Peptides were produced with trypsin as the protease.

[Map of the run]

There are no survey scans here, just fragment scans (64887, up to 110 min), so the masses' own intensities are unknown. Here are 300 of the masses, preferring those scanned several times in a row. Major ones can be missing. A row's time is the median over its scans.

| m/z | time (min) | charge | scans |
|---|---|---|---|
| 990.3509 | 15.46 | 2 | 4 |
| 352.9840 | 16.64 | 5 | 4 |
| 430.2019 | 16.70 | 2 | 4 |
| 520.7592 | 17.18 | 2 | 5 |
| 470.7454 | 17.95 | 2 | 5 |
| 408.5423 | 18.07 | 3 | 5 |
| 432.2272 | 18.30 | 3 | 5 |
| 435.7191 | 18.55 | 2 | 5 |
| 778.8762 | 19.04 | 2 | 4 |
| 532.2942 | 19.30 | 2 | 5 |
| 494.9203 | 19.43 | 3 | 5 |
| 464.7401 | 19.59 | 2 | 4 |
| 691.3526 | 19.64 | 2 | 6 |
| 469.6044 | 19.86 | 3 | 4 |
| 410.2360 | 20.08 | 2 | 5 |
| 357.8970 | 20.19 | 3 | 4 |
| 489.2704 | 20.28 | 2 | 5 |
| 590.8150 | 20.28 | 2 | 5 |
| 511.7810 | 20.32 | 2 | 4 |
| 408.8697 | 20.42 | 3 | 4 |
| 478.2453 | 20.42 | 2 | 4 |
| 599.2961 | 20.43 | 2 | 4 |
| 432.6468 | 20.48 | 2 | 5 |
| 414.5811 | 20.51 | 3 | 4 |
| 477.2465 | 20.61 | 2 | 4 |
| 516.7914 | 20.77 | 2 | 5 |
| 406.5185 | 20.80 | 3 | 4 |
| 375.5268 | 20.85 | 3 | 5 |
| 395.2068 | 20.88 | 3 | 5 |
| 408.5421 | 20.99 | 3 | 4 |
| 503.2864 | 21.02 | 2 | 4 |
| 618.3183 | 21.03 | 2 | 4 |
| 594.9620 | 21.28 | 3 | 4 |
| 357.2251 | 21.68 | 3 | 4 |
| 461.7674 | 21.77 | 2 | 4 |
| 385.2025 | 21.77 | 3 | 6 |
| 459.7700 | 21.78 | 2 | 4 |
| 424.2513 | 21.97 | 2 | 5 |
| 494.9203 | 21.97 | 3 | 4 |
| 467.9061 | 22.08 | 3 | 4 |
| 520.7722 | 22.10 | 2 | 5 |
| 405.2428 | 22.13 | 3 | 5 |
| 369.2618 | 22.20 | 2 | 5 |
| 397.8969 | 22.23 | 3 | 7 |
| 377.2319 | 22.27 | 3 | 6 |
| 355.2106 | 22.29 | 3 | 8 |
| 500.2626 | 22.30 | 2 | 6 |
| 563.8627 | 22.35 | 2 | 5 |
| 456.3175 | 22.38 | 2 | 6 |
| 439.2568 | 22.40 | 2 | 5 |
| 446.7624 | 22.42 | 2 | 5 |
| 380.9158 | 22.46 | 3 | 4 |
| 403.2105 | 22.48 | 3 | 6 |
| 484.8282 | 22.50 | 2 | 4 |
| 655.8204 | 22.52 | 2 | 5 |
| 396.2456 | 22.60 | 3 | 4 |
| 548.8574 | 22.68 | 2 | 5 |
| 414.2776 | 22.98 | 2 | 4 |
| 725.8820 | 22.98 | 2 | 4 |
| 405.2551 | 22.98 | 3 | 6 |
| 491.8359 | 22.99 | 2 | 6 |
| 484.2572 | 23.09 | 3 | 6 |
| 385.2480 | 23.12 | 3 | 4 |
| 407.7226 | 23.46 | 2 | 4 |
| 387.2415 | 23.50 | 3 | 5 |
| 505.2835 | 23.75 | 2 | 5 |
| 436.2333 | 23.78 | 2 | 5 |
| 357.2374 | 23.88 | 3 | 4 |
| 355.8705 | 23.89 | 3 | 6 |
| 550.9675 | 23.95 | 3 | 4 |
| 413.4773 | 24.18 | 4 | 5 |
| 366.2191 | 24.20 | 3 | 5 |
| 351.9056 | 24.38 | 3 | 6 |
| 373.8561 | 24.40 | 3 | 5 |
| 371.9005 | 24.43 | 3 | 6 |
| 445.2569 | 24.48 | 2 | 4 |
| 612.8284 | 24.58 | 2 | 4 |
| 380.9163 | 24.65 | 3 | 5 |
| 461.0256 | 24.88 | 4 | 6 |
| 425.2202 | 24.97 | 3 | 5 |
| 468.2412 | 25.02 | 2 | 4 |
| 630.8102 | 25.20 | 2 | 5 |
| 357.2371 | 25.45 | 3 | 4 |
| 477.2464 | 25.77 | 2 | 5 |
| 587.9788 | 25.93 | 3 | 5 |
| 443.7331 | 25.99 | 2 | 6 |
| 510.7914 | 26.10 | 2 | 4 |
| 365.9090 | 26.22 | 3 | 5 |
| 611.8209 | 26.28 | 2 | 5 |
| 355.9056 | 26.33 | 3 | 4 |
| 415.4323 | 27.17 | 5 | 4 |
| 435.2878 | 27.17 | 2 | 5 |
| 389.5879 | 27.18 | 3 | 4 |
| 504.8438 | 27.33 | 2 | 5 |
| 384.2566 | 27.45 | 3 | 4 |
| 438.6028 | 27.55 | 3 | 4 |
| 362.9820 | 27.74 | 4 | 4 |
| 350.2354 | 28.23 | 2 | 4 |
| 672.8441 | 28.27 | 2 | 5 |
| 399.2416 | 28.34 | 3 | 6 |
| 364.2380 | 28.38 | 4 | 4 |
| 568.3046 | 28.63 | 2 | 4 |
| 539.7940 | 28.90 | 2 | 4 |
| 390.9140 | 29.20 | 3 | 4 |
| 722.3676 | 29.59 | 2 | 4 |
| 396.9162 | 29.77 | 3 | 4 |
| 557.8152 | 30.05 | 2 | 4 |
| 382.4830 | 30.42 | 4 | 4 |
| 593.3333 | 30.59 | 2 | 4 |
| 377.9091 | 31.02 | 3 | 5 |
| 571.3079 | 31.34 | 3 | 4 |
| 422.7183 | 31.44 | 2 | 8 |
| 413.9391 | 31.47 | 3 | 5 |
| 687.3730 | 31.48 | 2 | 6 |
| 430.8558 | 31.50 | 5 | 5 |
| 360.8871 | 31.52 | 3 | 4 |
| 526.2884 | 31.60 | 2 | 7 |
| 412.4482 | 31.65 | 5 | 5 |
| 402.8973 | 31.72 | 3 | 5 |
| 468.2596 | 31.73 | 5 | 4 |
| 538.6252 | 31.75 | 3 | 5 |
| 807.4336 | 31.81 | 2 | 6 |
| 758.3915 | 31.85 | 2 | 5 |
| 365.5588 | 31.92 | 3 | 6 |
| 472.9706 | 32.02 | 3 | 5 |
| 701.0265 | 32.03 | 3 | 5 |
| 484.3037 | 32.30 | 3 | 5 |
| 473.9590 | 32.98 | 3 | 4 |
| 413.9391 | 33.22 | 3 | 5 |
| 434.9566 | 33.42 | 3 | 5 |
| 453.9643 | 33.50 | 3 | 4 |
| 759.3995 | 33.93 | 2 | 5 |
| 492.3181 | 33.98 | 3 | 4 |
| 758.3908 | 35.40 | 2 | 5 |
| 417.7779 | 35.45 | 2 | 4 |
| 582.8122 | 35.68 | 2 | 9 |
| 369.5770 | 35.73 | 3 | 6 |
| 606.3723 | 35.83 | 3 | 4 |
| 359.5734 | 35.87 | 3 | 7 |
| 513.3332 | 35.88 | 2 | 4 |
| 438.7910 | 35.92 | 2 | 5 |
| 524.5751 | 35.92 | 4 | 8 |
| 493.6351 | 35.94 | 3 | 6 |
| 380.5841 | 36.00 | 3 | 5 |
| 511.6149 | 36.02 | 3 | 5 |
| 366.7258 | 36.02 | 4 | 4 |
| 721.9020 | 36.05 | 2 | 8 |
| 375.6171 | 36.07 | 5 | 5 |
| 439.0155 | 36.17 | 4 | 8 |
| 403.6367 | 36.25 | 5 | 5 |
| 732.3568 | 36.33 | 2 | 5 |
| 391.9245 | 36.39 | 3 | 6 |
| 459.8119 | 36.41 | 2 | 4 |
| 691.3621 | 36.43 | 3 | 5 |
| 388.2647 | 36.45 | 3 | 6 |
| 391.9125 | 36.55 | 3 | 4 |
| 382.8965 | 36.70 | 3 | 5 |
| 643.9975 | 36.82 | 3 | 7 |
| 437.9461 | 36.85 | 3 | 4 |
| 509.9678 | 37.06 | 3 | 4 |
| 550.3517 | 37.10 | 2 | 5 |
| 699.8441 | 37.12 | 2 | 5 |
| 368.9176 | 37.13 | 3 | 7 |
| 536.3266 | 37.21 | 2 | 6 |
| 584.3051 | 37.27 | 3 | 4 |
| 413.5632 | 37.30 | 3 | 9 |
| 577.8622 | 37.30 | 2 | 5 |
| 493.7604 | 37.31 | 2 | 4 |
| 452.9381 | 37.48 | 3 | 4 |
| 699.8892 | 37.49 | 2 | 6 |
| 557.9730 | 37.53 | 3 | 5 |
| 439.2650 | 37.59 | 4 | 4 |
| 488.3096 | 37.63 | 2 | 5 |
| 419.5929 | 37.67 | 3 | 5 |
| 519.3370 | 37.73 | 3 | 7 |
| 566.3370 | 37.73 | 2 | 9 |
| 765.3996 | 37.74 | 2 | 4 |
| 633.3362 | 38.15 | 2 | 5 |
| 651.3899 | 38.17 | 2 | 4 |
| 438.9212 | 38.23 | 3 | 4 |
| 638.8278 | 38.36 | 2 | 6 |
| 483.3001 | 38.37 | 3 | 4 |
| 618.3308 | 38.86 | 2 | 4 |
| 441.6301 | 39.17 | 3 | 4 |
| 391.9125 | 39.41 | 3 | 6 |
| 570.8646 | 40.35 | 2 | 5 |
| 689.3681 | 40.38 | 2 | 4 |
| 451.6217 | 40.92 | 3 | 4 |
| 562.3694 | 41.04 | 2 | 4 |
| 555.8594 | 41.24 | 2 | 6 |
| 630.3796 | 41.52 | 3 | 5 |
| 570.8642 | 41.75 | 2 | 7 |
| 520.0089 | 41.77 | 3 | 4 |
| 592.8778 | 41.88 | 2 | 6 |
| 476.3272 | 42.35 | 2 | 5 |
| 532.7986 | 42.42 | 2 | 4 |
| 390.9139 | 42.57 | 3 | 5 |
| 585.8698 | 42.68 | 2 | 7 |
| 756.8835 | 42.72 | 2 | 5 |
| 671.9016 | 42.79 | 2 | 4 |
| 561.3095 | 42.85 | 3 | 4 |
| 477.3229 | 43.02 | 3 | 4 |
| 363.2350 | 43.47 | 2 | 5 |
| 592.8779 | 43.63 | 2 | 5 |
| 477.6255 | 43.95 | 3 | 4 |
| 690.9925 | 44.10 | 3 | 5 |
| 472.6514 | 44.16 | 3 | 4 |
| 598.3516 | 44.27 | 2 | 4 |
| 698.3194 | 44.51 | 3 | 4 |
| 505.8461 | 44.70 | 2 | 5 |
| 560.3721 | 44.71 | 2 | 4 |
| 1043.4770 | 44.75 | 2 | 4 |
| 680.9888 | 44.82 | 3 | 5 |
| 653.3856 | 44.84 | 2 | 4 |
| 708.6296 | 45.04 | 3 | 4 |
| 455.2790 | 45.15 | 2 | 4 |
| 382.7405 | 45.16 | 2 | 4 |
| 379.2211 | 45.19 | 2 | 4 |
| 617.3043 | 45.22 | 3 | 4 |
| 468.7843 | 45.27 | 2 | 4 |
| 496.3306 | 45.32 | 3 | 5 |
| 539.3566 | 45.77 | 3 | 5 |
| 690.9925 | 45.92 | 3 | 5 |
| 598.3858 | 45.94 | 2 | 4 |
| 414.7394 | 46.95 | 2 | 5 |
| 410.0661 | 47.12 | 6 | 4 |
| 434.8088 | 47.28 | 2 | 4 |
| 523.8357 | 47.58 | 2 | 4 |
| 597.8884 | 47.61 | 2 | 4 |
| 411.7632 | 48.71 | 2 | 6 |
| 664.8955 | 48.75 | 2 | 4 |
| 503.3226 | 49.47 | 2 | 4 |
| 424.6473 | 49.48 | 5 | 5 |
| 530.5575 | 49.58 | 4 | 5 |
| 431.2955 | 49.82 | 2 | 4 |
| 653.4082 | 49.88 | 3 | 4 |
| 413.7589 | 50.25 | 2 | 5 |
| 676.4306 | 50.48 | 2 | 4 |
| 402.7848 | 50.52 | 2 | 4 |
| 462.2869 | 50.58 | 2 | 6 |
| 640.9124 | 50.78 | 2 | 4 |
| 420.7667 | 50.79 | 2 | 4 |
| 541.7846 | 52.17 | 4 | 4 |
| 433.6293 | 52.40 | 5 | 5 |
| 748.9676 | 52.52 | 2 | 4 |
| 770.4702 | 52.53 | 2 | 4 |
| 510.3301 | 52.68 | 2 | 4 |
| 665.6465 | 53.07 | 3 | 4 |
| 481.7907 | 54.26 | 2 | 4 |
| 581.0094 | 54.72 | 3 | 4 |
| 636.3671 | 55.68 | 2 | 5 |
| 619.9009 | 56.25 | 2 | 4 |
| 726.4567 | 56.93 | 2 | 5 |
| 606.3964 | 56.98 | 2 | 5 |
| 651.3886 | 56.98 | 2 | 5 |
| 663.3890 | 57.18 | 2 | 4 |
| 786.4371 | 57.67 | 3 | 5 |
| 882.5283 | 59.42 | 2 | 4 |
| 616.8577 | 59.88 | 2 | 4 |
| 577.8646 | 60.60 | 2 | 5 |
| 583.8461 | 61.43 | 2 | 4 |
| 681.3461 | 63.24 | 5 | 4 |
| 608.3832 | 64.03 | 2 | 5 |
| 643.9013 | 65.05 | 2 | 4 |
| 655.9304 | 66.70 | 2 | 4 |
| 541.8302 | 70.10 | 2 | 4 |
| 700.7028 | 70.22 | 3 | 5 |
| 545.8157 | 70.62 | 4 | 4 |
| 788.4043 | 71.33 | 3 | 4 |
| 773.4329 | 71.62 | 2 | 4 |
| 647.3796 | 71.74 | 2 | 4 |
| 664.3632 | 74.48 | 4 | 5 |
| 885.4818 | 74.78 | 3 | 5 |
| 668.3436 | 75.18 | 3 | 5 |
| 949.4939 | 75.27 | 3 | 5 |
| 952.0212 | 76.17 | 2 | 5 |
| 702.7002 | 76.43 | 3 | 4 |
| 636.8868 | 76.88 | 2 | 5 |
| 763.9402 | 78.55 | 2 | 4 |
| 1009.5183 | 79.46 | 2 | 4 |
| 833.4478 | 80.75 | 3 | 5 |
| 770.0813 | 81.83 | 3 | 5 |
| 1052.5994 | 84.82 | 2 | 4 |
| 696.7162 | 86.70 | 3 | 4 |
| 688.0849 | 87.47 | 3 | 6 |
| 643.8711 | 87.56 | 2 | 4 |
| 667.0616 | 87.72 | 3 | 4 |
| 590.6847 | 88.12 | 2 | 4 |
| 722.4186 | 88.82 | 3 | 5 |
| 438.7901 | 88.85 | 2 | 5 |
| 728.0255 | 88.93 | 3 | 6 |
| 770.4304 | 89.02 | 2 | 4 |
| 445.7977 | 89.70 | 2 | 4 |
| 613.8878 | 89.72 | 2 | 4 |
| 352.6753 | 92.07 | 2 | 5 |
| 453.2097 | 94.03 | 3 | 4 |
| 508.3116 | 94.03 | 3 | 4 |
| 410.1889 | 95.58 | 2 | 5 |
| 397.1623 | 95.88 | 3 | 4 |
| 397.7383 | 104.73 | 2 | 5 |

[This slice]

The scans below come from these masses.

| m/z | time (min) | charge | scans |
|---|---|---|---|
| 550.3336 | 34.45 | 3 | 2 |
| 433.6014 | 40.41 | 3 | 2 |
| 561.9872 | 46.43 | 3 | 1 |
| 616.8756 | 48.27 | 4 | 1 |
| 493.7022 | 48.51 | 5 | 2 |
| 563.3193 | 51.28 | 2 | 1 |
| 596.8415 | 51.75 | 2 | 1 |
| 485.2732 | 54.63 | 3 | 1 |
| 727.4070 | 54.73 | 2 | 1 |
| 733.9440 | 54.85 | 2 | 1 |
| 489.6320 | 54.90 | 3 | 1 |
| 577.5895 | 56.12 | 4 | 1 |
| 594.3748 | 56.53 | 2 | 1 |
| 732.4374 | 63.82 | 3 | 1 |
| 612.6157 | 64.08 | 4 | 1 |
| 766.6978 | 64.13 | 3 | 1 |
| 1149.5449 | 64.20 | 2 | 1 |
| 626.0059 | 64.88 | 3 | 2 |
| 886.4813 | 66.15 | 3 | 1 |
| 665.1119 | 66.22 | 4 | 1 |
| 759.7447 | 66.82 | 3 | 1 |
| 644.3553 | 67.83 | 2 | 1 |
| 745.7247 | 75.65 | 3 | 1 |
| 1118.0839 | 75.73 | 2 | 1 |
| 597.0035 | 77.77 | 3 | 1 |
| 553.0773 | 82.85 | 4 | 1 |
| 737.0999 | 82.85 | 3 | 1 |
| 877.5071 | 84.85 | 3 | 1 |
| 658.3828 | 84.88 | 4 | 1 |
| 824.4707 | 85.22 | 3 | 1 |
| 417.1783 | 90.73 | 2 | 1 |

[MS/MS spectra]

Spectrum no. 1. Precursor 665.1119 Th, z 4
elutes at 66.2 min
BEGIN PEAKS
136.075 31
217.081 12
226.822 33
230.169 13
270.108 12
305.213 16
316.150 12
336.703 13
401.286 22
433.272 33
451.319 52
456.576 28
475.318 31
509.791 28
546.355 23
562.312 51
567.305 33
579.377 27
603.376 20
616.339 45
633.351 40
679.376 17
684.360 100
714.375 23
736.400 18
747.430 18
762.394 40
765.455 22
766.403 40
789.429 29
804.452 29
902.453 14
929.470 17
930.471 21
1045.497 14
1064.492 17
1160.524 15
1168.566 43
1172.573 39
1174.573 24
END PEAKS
Peak assignments:
451.319  y1
475.318  b2
804.452  b7
579.377  y2
546.355  b3
765.455  y3
603.376  b4
747.430  b6
736.400  y10^2+
305.213  cleaved tag
270.108  int GPD
Leading candidate: [+304.2071]-GLAGSGGPDGITGPHSNIWQK[+304.2071] (very likely, 90%)
Probably mixed in: [+304.2071]-QEAEADDYSYDLLR (3+), giving y3 401.286, b2 562.312, b3 633.351, y5 679.376, b4 762.394, y6 766.403, y7 929.470

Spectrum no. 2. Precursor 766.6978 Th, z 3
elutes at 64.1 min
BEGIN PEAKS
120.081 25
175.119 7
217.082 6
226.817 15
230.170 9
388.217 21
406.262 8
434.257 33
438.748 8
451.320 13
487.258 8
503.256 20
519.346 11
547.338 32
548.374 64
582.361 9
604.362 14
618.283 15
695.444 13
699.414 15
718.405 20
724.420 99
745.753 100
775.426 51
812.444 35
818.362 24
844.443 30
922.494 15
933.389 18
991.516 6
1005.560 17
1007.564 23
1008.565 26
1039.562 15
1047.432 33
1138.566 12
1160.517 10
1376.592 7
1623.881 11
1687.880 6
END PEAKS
Peak assignments:
775.426  b5
434.257  b1
1047.432  y9
547.338  b2
120.081  immonium F
818.362  y7
503.256  y4
718.405  b4
933.389  y8
618.283  y5
922.494  b6
604.362  b3
1138.566  b8
519.346  a2
1160.517  y10
406.262  a1
1376.592  y12
175.119  y1
991.516  b7-18
Leading candidate: [+304.2071]-EIGNGFSELNDAEDQAER (near certain, 99%)

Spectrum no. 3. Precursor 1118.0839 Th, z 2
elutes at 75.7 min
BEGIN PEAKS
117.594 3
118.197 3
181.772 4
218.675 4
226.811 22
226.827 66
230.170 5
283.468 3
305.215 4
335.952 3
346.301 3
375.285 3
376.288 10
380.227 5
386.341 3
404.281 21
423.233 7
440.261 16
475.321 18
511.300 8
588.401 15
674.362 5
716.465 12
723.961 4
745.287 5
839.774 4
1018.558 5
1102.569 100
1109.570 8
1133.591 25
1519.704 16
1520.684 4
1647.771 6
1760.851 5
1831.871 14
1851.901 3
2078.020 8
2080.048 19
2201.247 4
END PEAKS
Peak assignments:
1102.569  y10
1133.591  b8
404.281  b1
475.321  b2
440.261  y4
1519.704  y14
588.401  b3
1831.871  y17
716.465  b4
376.288  a1
1109.570  precursor-17^2+
511.300  y5
423.233  y4-17
1647.771  y15
674.362  y6
1760.851  y16
1018.558  b7
305.215  cleaved tag
Leading candidate: [+304.2071]-VALQGNMDPSMLYAPPAR (near certain, 99%)

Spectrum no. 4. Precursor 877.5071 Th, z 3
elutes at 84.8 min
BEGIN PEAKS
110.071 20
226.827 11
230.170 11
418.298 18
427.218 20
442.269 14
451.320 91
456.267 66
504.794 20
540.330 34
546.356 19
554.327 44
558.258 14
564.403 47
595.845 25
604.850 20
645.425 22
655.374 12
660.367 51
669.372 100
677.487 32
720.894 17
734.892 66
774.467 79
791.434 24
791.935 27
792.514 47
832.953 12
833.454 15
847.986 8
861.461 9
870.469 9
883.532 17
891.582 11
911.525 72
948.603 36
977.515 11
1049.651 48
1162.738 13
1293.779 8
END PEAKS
Peak assignments:
669.372  b9^2+
451.320  y1
774.467  b4
911.525  b5
456.267  b5^2+
734.892  b10^2+
660.367  b9-18^2+
1049.651  y7
564.403  y2
792.514  y4
554.327  b7^2+
948.603  y6
677.487  y3
791.935  b11^2+ M+1
595.845  b8-18^2+
791.434  b11^2+
645.425  b3
504.794  b6^2+
110.071  immonium H
604.850  b8^2+
427.218  int PVTE
546.356  b2
418.298  b1
883.532  a5
833.454  b12-18^2+ M+1
558.258  int PVTEM
1162.738  y8
832.953  b12-18^2+
977.515  b15^2+
891.582  y5
870.469  b13^2+
861.461  b13-18^2+
1293.779  y9
Leading candidate: [+304.2071]-IQVEHPVTEMITGVDLIK[+304.2071] (near certain, 99%)

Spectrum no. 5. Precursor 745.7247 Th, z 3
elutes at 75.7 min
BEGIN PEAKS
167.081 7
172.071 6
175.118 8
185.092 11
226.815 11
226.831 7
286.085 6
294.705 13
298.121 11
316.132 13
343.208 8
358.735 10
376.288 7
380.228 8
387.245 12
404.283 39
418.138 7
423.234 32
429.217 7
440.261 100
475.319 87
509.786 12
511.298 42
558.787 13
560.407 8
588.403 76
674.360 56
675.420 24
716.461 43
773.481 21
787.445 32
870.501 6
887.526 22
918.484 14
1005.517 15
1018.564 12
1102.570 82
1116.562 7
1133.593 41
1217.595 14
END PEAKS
The same neutral mass as scan 3, in a different charge state and at about the same time. Recurring here: scan 3's b3, b4, b7, b8, y4, y5, y6 and y10.
Peak assignments:
440.261  y4
475.319  b2
1102.570  y10
588.403  b3
674.360  y6
716.461  b4
511.298  y5
1133.593  b8
404.283  b1
787.445  y7
423.234  y4-17
887.526  b6
773.481  b5
1005.517  y9
1217.595  y11
918.484  y8
316.132  int PSM
1018.564  b7
298.121  int PSM-18
185.092  int PS
175.118  y1
560.407  a3
343.208  y3
429.217  int PSML
418.138  int GNMD
167.081  int PS-18
1116.562  b8-17
376.288  a1
172.071  int GN
870.501  b6-17
Leading candidate: [+304.2071]-VALQGNMDPSMLYAPPAR (near certain, 99%)

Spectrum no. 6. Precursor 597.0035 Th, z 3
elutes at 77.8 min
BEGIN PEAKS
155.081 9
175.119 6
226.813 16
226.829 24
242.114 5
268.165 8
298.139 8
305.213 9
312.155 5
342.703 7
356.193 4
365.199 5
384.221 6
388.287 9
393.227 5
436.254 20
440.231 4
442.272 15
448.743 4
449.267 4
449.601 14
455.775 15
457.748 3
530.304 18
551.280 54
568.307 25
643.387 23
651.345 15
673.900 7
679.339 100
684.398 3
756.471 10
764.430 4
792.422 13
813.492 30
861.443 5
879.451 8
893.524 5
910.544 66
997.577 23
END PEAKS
Peak assignments:
679.339  b3
910.544  y8
551.280  b2
813.492  y7
997.577  y9
643.387  y5
436.254  b1
530.304  y4
455.775  y8^2+
651.345  a3
792.422  b4
756.471  y6
305.213  cleaved tag
155.081  int PG
268.165  int PGL
879.451  b5
175.119  y1
861.443  b5-18
893.524  y8-17
242.114  int SPG
764.430  a4
356.193  int LNQ
Leading candidate: [+304.2071]-MDQISPGLLNQIR (near certain, 99%)

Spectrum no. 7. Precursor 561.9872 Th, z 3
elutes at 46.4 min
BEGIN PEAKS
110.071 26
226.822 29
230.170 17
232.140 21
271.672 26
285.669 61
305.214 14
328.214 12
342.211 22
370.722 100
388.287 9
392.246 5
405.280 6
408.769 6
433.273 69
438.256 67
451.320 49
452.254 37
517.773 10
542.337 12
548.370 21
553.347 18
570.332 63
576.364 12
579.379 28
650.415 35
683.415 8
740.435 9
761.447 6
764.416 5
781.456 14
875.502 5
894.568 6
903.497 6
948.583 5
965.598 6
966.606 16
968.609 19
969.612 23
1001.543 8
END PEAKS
Peak assignments:
370.722  b4^2+
433.273  b1
570.332  b2
285.669  b2^2+
451.320  y1
452.254  b5^2+
650.415  y3
579.379  y2
110.071  immonium H
342.211  b3^2+
305.214  cleaved tag
781.456  y4
542.337  a2
517.773  b6^2+
740.435  b4
683.415  b3
1001.543  y6
405.280  a1
903.497  b5
875.502  a5
Leading candidate: [+304.2071]-QHLGYMAQK[+304.2071] (near certain, 99%)

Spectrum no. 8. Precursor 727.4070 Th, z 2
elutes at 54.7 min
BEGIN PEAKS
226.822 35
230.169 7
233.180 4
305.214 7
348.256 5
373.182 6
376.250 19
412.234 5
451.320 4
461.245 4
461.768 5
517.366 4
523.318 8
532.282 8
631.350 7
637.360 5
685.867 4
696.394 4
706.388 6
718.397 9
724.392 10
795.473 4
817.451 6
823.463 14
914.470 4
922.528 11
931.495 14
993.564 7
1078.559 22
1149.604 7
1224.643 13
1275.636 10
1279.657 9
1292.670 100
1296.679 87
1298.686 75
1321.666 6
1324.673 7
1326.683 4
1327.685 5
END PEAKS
Peak assignments:
1078.559  y11
376.250  b1
931.495  y10
823.463  b5
922.528  b6
724.392  b4
718.397  precursor-18^2+
523.318  b2
532.282  y6
305.214  cleaved tag
631.350  y7
993.564  b7
706.388  b4-18
817.451  y9
373.182  y4-17
348.256  a1
637.360  b3
914.470  y10-17
461.245  y5
696.394  a4
Leading candidate: [+304.2071]-AFNSVVAAGGTR (near certain, 99%)

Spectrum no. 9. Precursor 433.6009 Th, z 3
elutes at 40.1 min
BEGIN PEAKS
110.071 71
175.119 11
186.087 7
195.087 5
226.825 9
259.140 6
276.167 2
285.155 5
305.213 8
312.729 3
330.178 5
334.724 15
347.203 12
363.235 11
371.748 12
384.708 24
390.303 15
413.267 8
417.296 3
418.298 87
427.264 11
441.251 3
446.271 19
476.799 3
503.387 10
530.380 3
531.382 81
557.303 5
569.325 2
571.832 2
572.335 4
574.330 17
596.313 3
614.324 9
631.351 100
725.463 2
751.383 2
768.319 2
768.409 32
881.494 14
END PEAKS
Peak assignments:
631.351  y6
418.298  b1
531.382  b2
110.071  immonium H
768.409  y7
384.708  y7^2+
446.271  y4
574.330  y5
334.724  b3^2+
390.303  a1
881.494  y8
347.203  y3
175.119  y1
427.264  b5^2+
363.235  b4^2+
503.387  a2
614.324  y6-17
305.213  cleaved tag
186.087  int GQ
259.140  y2-17
285.155  int GQV
330.178  y3-17
557.303  y5-17
195.087  int HG
476.799  b6^2+
441.251  y8^2+
276.167  y2
751.383  y7-17
725.463  b4
Leading candidate: [+304.2071]-LIHGQVATR (near certain, 99%)

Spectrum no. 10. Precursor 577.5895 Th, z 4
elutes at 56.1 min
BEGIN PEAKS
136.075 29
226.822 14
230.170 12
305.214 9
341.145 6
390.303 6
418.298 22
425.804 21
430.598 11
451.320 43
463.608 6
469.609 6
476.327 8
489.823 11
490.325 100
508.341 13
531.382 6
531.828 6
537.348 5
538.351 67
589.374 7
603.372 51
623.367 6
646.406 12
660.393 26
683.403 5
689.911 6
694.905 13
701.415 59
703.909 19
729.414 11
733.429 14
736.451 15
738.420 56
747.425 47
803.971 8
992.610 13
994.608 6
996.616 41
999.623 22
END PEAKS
Peak assignments:
490.325  b3^2+
538.351  y2
701.415  y3
738.420  b8-18^2+
603.372  b5^2+
747.425  b8^2+
451.320  y1
136.075  immonium Y
660.393  b6^2+
418.298  b1
425.804  b2^2+
703.909  b7^2+
694.905  b7-18^2+
305.214  cleaved tag
803.971  b9^2+
341.145  int PEN
390.303  a1
683.403  y3-18
Leading candidate: [+304.2071]-LK[+304.2071]EPENSSIYSK[+304.2071] (near certain, 99%)

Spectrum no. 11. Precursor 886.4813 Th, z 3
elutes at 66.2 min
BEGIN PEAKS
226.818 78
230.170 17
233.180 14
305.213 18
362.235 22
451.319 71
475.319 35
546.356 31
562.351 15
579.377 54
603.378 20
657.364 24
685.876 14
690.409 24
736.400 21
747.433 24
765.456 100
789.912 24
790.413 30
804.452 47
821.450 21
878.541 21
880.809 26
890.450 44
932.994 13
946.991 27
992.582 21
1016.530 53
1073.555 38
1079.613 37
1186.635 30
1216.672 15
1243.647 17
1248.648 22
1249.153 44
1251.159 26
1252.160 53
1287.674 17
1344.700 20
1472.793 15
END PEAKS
Same neutral mass as scan 1, at another charge and at about the same time. Recurring here: that scan's b3, b4, b6, b7, y1, y2, y3 and y10^2+.
Peak assignments:
765.456  y3
451.319  y1
579.377  y2
1016.530  b9
804.452  b7
890.450  b17^2+
1073.555  b10
1079.613  y6
475.319  b2
546.356  b3
790.413  b15^2+ M+1
1186.635  b11
946.991  b18^2+
880.809  precursor-17^3+
789.912  b15^2+
747.433  b6
690.409  b5
657.364  y8^2+
362.235  b1
736.400  y10^2+
821.450  y12^2+
878.541  y4
992.582  y5
1344.700  b13
603.378  b4
305.213  cleaved tag
1287.674  b12
1216.672  y7
562.351  y2-17
685.876  y9^2+
Leading candidate: [+304.2071]-GLAGSGGPDGITGPHSNIWQK[+304.2071] (near certain, 99%)

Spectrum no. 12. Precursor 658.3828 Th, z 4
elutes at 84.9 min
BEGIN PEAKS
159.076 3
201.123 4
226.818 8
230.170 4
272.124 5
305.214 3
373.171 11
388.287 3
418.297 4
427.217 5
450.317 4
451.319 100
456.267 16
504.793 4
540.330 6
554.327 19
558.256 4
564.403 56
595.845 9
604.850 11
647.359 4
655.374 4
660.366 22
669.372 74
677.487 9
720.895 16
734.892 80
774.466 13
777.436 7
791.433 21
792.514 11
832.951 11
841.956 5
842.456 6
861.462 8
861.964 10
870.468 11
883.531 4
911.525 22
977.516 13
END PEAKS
Same neutral mass as scan 4, at another charge and at about the same time. The peaks in common include that scan's b10^2+, b11^2+, b13^2+, b15^2+, y1, y2, y3 and y4.
Peak assignments:
451.319  y1
734.892  b10^2+
669.372  b9^2+
564.403  y2
660.366  b9-18^2+
911.525  b5
791.433  b11^2+
554.327  b7^2+
456.267  b5^2+
774.466  b4
977.516  b15^2+
792.514  y4
870.468  b13^2+
832.951  b12-18^2+
373.171  int TGVD
604.850  b8^2+
861.964  b13-18^2+ M+1
595.845  b8-18^2+
677.487  y3
861.462  b13-18^2+
842.456  b12^2+ M+1
841.956  b12^2+
272.124  int GVD
427.217  int PVTE
504.793  b6^2+
558.256  int PVTEM
418.297  b1
201.123  int VT
883.531  a5
305.214  cleaved tag
159.076  int TG
Leading candidate: [+304.2071]-IQVEHPVTEMITGVDLIK[+304.2071] (near certain, 99%)

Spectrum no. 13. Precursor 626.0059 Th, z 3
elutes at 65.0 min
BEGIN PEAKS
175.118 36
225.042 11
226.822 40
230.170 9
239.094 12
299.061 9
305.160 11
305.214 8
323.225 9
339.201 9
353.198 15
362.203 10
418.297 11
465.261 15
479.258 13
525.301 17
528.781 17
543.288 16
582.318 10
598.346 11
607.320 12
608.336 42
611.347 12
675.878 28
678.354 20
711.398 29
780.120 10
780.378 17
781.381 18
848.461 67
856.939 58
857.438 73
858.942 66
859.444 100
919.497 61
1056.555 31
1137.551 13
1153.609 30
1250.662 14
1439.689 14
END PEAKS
Peak assignments:
848.461  y8
919.497  y9
608.336  b3-18
175.118  y1
1056.555  y10
1153.609  y11
678.354  y6
528.781  y10^2+
525.301  b2
543.288  b8^2+
1250.662  y12
479.258  b6^2+
607.320  y5
598.346  a3
305.214  cleaved tag
Leading candidate: [+304.2071]-YGTPPHAGLAFGLDR (near certain, 99%)

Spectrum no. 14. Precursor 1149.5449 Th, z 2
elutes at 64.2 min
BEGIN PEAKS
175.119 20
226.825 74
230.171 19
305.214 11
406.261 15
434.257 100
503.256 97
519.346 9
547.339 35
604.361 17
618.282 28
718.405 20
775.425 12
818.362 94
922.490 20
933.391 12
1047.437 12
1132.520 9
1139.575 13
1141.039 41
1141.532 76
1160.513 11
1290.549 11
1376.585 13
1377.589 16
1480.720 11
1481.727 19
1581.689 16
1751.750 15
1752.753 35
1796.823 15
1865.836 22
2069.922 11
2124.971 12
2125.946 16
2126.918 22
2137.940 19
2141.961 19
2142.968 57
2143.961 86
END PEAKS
Same neutral mass as scan 2, in a different charge state and at about the same time. Recurring here: scan 2's y1, y4, y5, y7, y8, y9, y10 and y12.
Peak assignments:
434.257  b1
503.256  y4
818.362  y7
1141.532  precursor-17^2+ M+1
1141.039  precursor-17^2+
547.339  b2
618.282  y5
922.490  b6
718.405  b4
175.119  y1
1481.727  b11 M+1
604.361  b3
1377.589  y12 M+1
406.261  a1
1751.750  y16
1376.585  y12
1047.437  y9
775.425  b5
933.391  y8
1480.720  b11
305.214  cleaved tag
1160.513  y10
519.346  a2
Leading candidate: [+304.2071]-EIGNGFSELNDAEDQAER (near certain, 99%)

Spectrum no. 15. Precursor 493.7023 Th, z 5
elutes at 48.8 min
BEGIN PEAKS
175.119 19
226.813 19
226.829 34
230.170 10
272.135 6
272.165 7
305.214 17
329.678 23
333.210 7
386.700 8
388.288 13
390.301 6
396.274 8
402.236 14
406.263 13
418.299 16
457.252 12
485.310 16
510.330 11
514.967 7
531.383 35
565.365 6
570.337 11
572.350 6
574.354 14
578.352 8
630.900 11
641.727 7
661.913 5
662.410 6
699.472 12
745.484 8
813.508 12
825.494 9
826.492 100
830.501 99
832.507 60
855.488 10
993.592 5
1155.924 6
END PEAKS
Peak assignments:
329.678  b3^2+
175.119  y1
305.214  cleaved tag
574.354  y7^2+
402.236  b5^3+
406.263  b1
630.900  y8^2+
510.330  y6^2+
386.700  b4^2+
396.274  y4^2+
272.165  b2^2+
Leading candidate: [+304.2071]-THDNK[+304.2071]LQVEAIK[+304.2071]R (near certain, 99%)

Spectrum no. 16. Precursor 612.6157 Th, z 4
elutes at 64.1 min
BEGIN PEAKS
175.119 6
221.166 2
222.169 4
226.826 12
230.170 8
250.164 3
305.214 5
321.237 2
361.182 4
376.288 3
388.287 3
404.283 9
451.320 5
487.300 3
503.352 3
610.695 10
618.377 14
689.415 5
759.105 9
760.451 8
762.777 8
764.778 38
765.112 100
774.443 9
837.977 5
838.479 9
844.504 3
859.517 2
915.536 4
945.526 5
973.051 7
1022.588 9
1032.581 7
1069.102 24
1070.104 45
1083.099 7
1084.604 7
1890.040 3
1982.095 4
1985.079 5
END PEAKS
Peak assignments:
618.377  b3
610.695  y11^3+
1022.588  y13^2+
404.283  b1
760.451  b5
973.051  y12^2+
175.119  y1
689.415  b4
305.214  cleaved tag
915.536  y11^2+
361.182  y3
503.352  b2
376.288  a1
844.504  y9^2+
487.300  y7^3+
859.517  b6
Leading candidate: [+304.2071]-VVDAAVEK[+304.2071]AYK[+304.2071]GER (near certain, 99%)

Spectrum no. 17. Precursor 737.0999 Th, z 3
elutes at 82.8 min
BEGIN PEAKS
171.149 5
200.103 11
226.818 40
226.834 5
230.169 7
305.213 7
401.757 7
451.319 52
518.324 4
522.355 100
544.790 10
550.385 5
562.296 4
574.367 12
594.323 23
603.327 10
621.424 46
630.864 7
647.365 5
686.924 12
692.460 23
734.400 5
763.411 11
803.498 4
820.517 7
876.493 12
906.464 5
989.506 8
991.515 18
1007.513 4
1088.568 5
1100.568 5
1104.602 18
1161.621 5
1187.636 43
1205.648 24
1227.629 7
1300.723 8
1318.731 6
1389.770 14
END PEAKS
Peak assignments:
522.355  y2
451.319  y1
621.424  y3
1187.636  b11-18
1205.648  b11
594.323  b11-18^2+
692.460  y4
991.515  b9
1104.602  b10
1389.770  b13
876.493  b8
763.411  b7
200.103  int AQ
603.327  b11^2+
1300.723  b12-18
820.517  y5
305.213  cleaved tag
1318.731  b12
171.149  a2
803.498  y5-17
Leading candidate: VVDQLAHIDLTLAQAVAK[+304.2071] (near certain, 99%)

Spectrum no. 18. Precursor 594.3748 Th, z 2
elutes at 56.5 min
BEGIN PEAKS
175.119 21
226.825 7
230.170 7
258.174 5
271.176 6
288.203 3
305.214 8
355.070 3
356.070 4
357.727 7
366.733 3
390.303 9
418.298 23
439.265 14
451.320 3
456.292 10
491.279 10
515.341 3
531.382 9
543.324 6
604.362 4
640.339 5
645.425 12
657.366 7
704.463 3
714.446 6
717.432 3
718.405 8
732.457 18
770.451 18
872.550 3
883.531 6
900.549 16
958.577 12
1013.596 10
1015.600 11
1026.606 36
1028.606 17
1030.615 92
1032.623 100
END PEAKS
Peak assignments:
418.298  b1
175.119  y1
770.451  y7
732.457  b4
900.549  b6
439.265  y4-17
645.425  b3
456.292  y4
531.382  b2
390.303  a1
305.214  cleaved tag
657.366  y6
271.176  y2-17
714.446  b4-18
543.324  y5
640.339  y6-17
704.463  a4
288.203  y2
872.550  a6
Leading candidate: [+304.2071]-IINSPAIR (near certain, 99%)

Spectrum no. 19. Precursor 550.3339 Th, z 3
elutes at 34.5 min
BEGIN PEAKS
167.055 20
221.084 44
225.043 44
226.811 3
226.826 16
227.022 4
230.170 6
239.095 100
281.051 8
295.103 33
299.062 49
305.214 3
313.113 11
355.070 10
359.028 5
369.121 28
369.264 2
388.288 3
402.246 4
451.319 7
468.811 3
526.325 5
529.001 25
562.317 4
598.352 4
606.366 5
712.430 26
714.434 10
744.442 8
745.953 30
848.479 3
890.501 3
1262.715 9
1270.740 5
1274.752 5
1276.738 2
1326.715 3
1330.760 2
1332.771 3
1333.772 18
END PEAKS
Peak assignments:
529.001  precursor-64^3+
451.319  y1
526.325  b5^2+
598.352  y2
305.214  cleaved tag
848.479  y6-64
468.811  b4^2+
369.264  b1^2+
Leading candidate: [+304.2071]-K[+304.2071]AGADM[+15.9949]K[+304.2071] (very likely, 90%)

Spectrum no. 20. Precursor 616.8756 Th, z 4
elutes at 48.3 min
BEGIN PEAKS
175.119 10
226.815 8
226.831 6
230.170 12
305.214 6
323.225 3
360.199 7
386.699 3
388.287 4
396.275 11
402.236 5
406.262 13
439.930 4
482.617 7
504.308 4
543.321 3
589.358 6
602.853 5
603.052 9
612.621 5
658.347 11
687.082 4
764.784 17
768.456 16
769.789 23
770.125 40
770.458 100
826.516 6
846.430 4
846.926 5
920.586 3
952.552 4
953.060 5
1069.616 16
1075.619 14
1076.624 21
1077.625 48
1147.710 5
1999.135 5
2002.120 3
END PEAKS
The same neutral mass as scan 15, at another charge and at about the same time. Shared peaks include that scan's b1, b4^2+, b5^3+, y1 and y4^2+.
Peak assignments:
406.262  b1
658.347  b3
396.275  y4^2+
175.119  y1
603.052  y10^3+
482.617  b7^3+
305.214  cleaved tag
612.621  precursor-17^4+
402.236  b5^3+
1147.710  y7
602.853  b5^2+
687.082  y12^3+
439.930  b6^3+
386.699  b4^2+
543.321  b2
920.586  y5
Leading candidate: [+304.2071]-THDNK[+304.2071]LQVEAIK[+304.2071]R (near certain, 99%)

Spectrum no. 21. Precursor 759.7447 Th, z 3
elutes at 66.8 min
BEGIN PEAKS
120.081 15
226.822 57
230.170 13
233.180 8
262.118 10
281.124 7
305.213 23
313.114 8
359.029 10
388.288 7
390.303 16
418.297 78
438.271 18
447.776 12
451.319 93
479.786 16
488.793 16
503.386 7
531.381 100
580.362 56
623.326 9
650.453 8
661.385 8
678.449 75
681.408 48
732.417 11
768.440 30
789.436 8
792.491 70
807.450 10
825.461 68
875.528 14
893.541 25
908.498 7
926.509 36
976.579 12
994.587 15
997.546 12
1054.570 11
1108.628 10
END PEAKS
Peak assignments:
531.381  b2
451.319  y1
418.297  b1
678.449  b3
792.491  b4
825.461  y5
580.362  y2
681.408  y3
926.509  y6
768.440  y4
893.541  b5
305.213  cleaved tag
390.303  a1
994.587  b6
120.081  immonium F
875.528  b5-18
976.579  b6-18
997.546  y7
1054.570  y8
1108.628  b7
807.450  y5-18
262.118  int FN
650.453  a3
503.386  a2
908.498  y6-18
Leading candidate: [+304.2071]-IIFNTTNN[+0.9840]GATGSTEK[+304.2071] (very likely, 85%) / none of these (long shot, 15%)

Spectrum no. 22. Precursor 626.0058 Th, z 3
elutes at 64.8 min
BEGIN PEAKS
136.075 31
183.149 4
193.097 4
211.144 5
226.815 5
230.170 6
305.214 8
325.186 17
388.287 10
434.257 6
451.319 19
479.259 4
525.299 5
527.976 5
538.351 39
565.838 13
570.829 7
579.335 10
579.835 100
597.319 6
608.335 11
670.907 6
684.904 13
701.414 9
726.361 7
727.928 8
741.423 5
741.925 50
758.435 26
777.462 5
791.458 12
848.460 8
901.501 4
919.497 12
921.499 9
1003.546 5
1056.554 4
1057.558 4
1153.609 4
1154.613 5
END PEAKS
The same precursor as scan 13 and at about the same time. Recurring here: scan 13's b2, b6^2+, y8, y9, y10 and y11.
Peak assignments:
136.075  immonium Y
919.497  y9
608.335  b3-18
848.460  y8
305.214  cleaved tag
1154.613  y11 M+1
525.299  b2
1153.609  y11
479.259  b6^2+
1057.558  y10 M+1
1056.554  y10
Leading candidate: [+304.2071]-YGTPPHAGLAFGLDR (very likely, 90%)
Probably mixed in: [+304.2071]-EYEK[+304.2071]PLNVYGYSK[+304.2071] (4+), giving y1 451.319, y2 538.351, b2 597.319, y3 701.414, b3 726.361, y4 758.435, y5 921.499

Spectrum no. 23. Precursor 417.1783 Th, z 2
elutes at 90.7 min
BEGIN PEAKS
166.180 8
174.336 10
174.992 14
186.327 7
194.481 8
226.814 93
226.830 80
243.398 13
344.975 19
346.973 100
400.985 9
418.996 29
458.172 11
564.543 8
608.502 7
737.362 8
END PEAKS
Peak assignments: no assignments
Leading candidate: unassigned

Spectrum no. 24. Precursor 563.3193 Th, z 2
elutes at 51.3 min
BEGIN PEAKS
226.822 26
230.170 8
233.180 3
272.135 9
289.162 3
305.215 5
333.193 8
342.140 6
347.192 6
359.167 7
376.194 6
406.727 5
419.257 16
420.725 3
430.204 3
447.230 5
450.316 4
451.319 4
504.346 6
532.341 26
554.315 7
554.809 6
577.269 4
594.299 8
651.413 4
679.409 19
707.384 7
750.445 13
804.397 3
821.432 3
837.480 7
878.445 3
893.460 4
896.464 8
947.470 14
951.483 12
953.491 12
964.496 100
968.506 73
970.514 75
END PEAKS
Peak assignments:
532.341  b2
679.409  b3
419.257  b1
750.445  b4
272.135  y2-17
594.299  y5
837.480  b5
359.167  y3-17
707.384  y6
554.315  precursor-18^2+
504.346  a2
376.194  y3
554.809  precursor-17^2+
447.230  y4
305.215  cleaved tag
651.413  a3
577.269  y5-17
289.162  y2
430.204  y4-17
Leading candidate: [+304.2071]-NIFASNR (near certain, 99%)

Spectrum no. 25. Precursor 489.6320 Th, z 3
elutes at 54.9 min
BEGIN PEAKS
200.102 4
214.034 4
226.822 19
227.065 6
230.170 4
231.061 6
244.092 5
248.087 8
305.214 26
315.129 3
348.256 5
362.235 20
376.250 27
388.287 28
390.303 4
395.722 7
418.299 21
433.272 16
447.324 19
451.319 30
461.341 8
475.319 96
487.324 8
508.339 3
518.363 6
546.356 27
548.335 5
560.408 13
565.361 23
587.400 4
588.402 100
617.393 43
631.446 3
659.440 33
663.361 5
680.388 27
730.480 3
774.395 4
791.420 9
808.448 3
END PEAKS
Peak assignments:
588.402  b3
475.319  b2
659.440  b4
451.319  y1
680.388  y3
305.214  cleaved tag
565.361  y2
362.235  b1
447.324  a2
560.408  a3
791.420  y4-17
395.722  y4-18^2+
244.092  int QD
663.361  y3-17
548.335  y2-17
200.102  int AQ
631.446  a4
808.448  y4
315.129  int AQD
Leading candidate: [+304.2071]-GLLAQDNK[+304.2071] (near certain, 99%)

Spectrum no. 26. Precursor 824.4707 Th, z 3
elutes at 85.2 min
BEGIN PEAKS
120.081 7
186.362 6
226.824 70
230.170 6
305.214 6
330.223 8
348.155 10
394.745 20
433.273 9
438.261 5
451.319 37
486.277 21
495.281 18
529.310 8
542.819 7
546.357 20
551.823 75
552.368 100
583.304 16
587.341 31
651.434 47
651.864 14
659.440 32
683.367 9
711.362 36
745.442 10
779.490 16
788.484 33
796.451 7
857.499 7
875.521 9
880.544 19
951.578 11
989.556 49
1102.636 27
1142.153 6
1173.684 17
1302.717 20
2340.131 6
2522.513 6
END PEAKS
Peak assignments:
552.368  y2
989.556  b6
651.434  y3
451.319  y1
788.484  b4
659.440  b3
1102.636  b7
546.357  b2
1302.717  b9
880.544  y5
1173.684  b8
779.490  y4
951.578  y6
348.155  int AEF
875.521  b5
433.273  b1
120.081  immonium F
857.499  b5-18
305.214  cleaved tag
Leading candidate: [+304.2071]-QLIESNIAEFAATQVTK[+304.2071] (near certain, 99%)

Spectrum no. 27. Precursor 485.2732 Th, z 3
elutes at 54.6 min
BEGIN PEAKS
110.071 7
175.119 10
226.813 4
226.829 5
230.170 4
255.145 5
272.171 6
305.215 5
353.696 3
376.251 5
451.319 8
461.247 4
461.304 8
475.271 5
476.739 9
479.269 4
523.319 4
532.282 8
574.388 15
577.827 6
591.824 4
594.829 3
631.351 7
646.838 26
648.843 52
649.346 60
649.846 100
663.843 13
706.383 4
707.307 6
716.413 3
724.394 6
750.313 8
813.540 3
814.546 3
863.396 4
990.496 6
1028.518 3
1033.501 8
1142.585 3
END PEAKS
Same neutral mass as scan 8, in a different charge state and at about the same time. Recurring here: scan 8's b1, b2, b4, y5, y6 and y7.
Peak assignments:
175.119  y1
532.282  y6
631.351  y7
724.394  b4
305.215  cleaved tag
376.251  b1
706.383  b4-18
461.247  y5
479.269  precursor-18^3+
523.319  b2
Leading candidate: [+304.2071]-AFNSVVAAGGTR (very likely, 90%)

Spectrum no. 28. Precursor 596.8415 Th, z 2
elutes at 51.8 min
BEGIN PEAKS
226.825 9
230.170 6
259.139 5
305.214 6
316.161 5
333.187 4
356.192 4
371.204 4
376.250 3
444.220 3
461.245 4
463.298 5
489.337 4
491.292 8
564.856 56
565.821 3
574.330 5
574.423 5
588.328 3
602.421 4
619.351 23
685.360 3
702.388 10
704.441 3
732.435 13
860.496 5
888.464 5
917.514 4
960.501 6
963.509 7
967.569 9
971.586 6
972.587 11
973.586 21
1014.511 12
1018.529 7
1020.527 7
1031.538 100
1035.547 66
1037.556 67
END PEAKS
Peak assignments:
619.351  b2
732.435  b3
702.388  y6
491.292  b1
305.214  cleaved tag
860.496  b4
463.298  a1
574.330  y5
316.161  y3-17
259.139  y2-17
461.245  y4
917.514  b5
333.187  y3
588.328  precursor-17^2+
704.441  a3
444.220  y4-17
685.360  y6-17
Leading candidate: [+304.2071]-WQIQGTR (near certain, 99%)

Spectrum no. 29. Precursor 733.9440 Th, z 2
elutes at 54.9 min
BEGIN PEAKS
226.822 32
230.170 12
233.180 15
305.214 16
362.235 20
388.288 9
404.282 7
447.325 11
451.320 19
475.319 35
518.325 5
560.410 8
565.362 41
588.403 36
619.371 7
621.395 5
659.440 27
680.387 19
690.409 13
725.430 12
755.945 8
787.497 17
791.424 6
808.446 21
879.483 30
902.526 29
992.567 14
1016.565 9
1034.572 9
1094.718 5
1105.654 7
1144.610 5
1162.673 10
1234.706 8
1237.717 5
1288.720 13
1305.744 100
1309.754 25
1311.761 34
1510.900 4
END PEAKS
Same neutral mass as scan 25, in a different charge state and at about the same time. Recurring here: scan 25's b1, b2, b3, b4, y1, y2, y3 and y4.
Peak assignments:
565.362  y2
588.403  b3
475.319  b2
879.483  y5
902.526  b6
659.440  b4
808.446  y4
362.235  b1
680.387  y3
451.320  y1
787.497  b5
305.214  cleaved tag
992.567  y6
725.430  precursor-17^2+
447.325  a2
1016.565  b7
560.410  a3
1105.654  y7
791.424  y4-17
Leading candidate: [+304.2071]-GLLAQDNK[+304.2071] (near certain, 99%)

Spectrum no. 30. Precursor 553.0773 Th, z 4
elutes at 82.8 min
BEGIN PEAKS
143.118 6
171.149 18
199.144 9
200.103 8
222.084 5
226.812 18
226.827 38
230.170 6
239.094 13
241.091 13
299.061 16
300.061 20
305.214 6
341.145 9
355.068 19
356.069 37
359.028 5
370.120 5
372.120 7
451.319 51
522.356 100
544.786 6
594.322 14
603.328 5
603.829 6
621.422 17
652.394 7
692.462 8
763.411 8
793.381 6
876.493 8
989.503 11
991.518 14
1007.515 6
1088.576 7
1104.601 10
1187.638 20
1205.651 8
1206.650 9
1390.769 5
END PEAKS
Same neutral mass as scan 17, in a different charge state and at about the same time. The peaks in common include that scan's b9, b10, b11, b11^2+, y1, y2, y3 and y4.
Peak assignments:
522.356  y2
451.319  y1
1187.638  b11-18
171.149  a2
621.422  y3
594.322  b11-18^2+
991.518  b9
1104.601  b10
199.144  b2
1206.650  b11 M+1
692.462  y4
200.103  int AQ
1205.651  b11
876.493  b8
763.411  b7
603.829  b11^2+ M+1
305.214  cleaved tag
603.328  b11^2+
Leading candidate: VVDQLAHIDLTLAQAVAK[+304.2071] (near certain, 99%)

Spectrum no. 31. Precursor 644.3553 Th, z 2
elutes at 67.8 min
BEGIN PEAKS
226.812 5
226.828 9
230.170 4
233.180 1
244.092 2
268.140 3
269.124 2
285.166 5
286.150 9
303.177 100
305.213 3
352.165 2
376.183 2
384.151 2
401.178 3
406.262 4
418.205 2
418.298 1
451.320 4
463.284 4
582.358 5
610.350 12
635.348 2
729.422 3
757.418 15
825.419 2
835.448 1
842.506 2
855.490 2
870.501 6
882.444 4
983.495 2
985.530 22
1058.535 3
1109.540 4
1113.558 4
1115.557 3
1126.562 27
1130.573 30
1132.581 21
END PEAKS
Peak assignments:
303.177  y2
985.530  b6
757.418  b4
610.350  b3
286.150  y2-17
870.501  b5
285.166  y2-18
582.358  a3
882.444  y7
406.262  b1
463.284  b2
401.178  y3-17
305.213  cleaved tag
729.422  a4
635.348  precursor-18^2+
244.092  int DQ
418.205  y3
825.419  y6
842.506  a5
352.165  int GFF
376.183  int FLD
Leading candidate: [+304.2071]-TGFFLDQR (near certain, 99%)

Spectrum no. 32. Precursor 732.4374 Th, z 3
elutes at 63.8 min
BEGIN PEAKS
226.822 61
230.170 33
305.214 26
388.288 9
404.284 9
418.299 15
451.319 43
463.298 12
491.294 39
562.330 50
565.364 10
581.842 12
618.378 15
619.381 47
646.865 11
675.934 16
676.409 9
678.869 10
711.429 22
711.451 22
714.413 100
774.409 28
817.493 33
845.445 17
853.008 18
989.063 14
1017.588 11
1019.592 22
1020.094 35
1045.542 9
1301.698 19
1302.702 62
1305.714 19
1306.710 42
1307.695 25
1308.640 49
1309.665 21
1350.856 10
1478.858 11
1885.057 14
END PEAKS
Peak assignments:
562.330  b2
451.319  y1
491.294  b1
817.493  y9^2+
774.409  b4
305.214  cleaved tag
711.451  y7^2+
853.008  y10^2+
845.445  b5
675.934  y6^2+
463.298  a1
1350.856  y6
Leading candidate: [+304.2071]-WAPDAPEQLK[+304.2071]K[+304.2071] (near certain, 99%)

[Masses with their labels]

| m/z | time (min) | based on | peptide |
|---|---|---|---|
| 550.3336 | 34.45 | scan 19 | [+304.2071]-K[+304.2071]AGADM[+15.9949]K[+304.2071] |
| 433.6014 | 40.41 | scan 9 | [+304.2071]-LIHGQVATR |
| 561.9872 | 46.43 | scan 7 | [+304.2071]-QHLGYMAQK[+304.2071] |
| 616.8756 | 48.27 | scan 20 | [+304.2071]-THDNK[+304.2071]LQVEAIK[+304.2071]R |
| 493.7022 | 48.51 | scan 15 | [+304.2071]-THDNK[+304.2071]LQVEAIK[+304.2071]R |
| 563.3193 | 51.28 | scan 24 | [+304.2071]-NIFASNR |
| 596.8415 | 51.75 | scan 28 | [+304.2071]-WQIQGTR |
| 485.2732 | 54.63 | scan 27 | [+304.2071]-AFNSVVAAGGTR |
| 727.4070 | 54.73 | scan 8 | [+304.2071]-AFNSVVAAGGTR |
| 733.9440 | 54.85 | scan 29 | [+304.2071]-GLLAQDNK[+304.2071] |
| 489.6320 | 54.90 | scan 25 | [+304.2071]-GLLAQDNK[+304.2071] |
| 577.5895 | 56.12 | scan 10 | [+304.2071]-LK[+304.2071]EPENSSIYSK[+304.2071] |
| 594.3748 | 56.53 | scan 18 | [+304.2071]-IINSPAIR |
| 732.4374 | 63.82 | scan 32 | [+304.2071]-WAPDAPEQLK[+304.2071]K[+304.2071] |
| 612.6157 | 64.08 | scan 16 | [+304.2071]-VVDAAVEK[+304.2071]AYK[+304.2071]GER |
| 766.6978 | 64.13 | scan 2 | [+304.2071]-EIGNGFSELNDAEDQAER |
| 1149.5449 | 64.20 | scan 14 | [+304.2071]-EIGNGFSELNDAEDQAER |
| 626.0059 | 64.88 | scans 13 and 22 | [+304.2071]-YGTPPHAGLAFGLDR |
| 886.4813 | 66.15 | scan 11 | [+304.2071]-GLAGSGGPDGITGPHSNIWQK[+304.2071] |
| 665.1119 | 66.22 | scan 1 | [+304.2071]-GLAGSGGPDGITGPHSNIWQK[+304.2071] |
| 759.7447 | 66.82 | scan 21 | [+304.2071]-IIFNTTNN[+0.9840]GATGSTEK[+304.2071] |
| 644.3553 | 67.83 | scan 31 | [+304.2071]-TGFFLDQR |
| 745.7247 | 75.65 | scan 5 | [+304.2071]-VALQGNMDPSMLYAPPAR |
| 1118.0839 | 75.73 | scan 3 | [+304.2071]-VALQGNMDPSMLYAPPAR |
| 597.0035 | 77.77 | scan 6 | [+304.2071]-MDQISPGLLNQIR |
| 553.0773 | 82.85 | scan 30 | VVDQLAHIDLTLAQAVAK[+304.2071] |
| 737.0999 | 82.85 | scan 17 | VVDQLAHIDLTLAQAVAK[+304.2071] |
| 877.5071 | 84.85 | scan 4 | [+304.2071]-IQVEHPVTEMITGVDLIK[+304.2071] |
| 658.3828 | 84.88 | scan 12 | [+304.2071]-IQVEHPVTEMITGVDLIK[+304.2071] |
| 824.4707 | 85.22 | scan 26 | [+304.2071]-QLIESNIAEFAATQVTK[+304.2071] |
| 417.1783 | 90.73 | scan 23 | unassigned |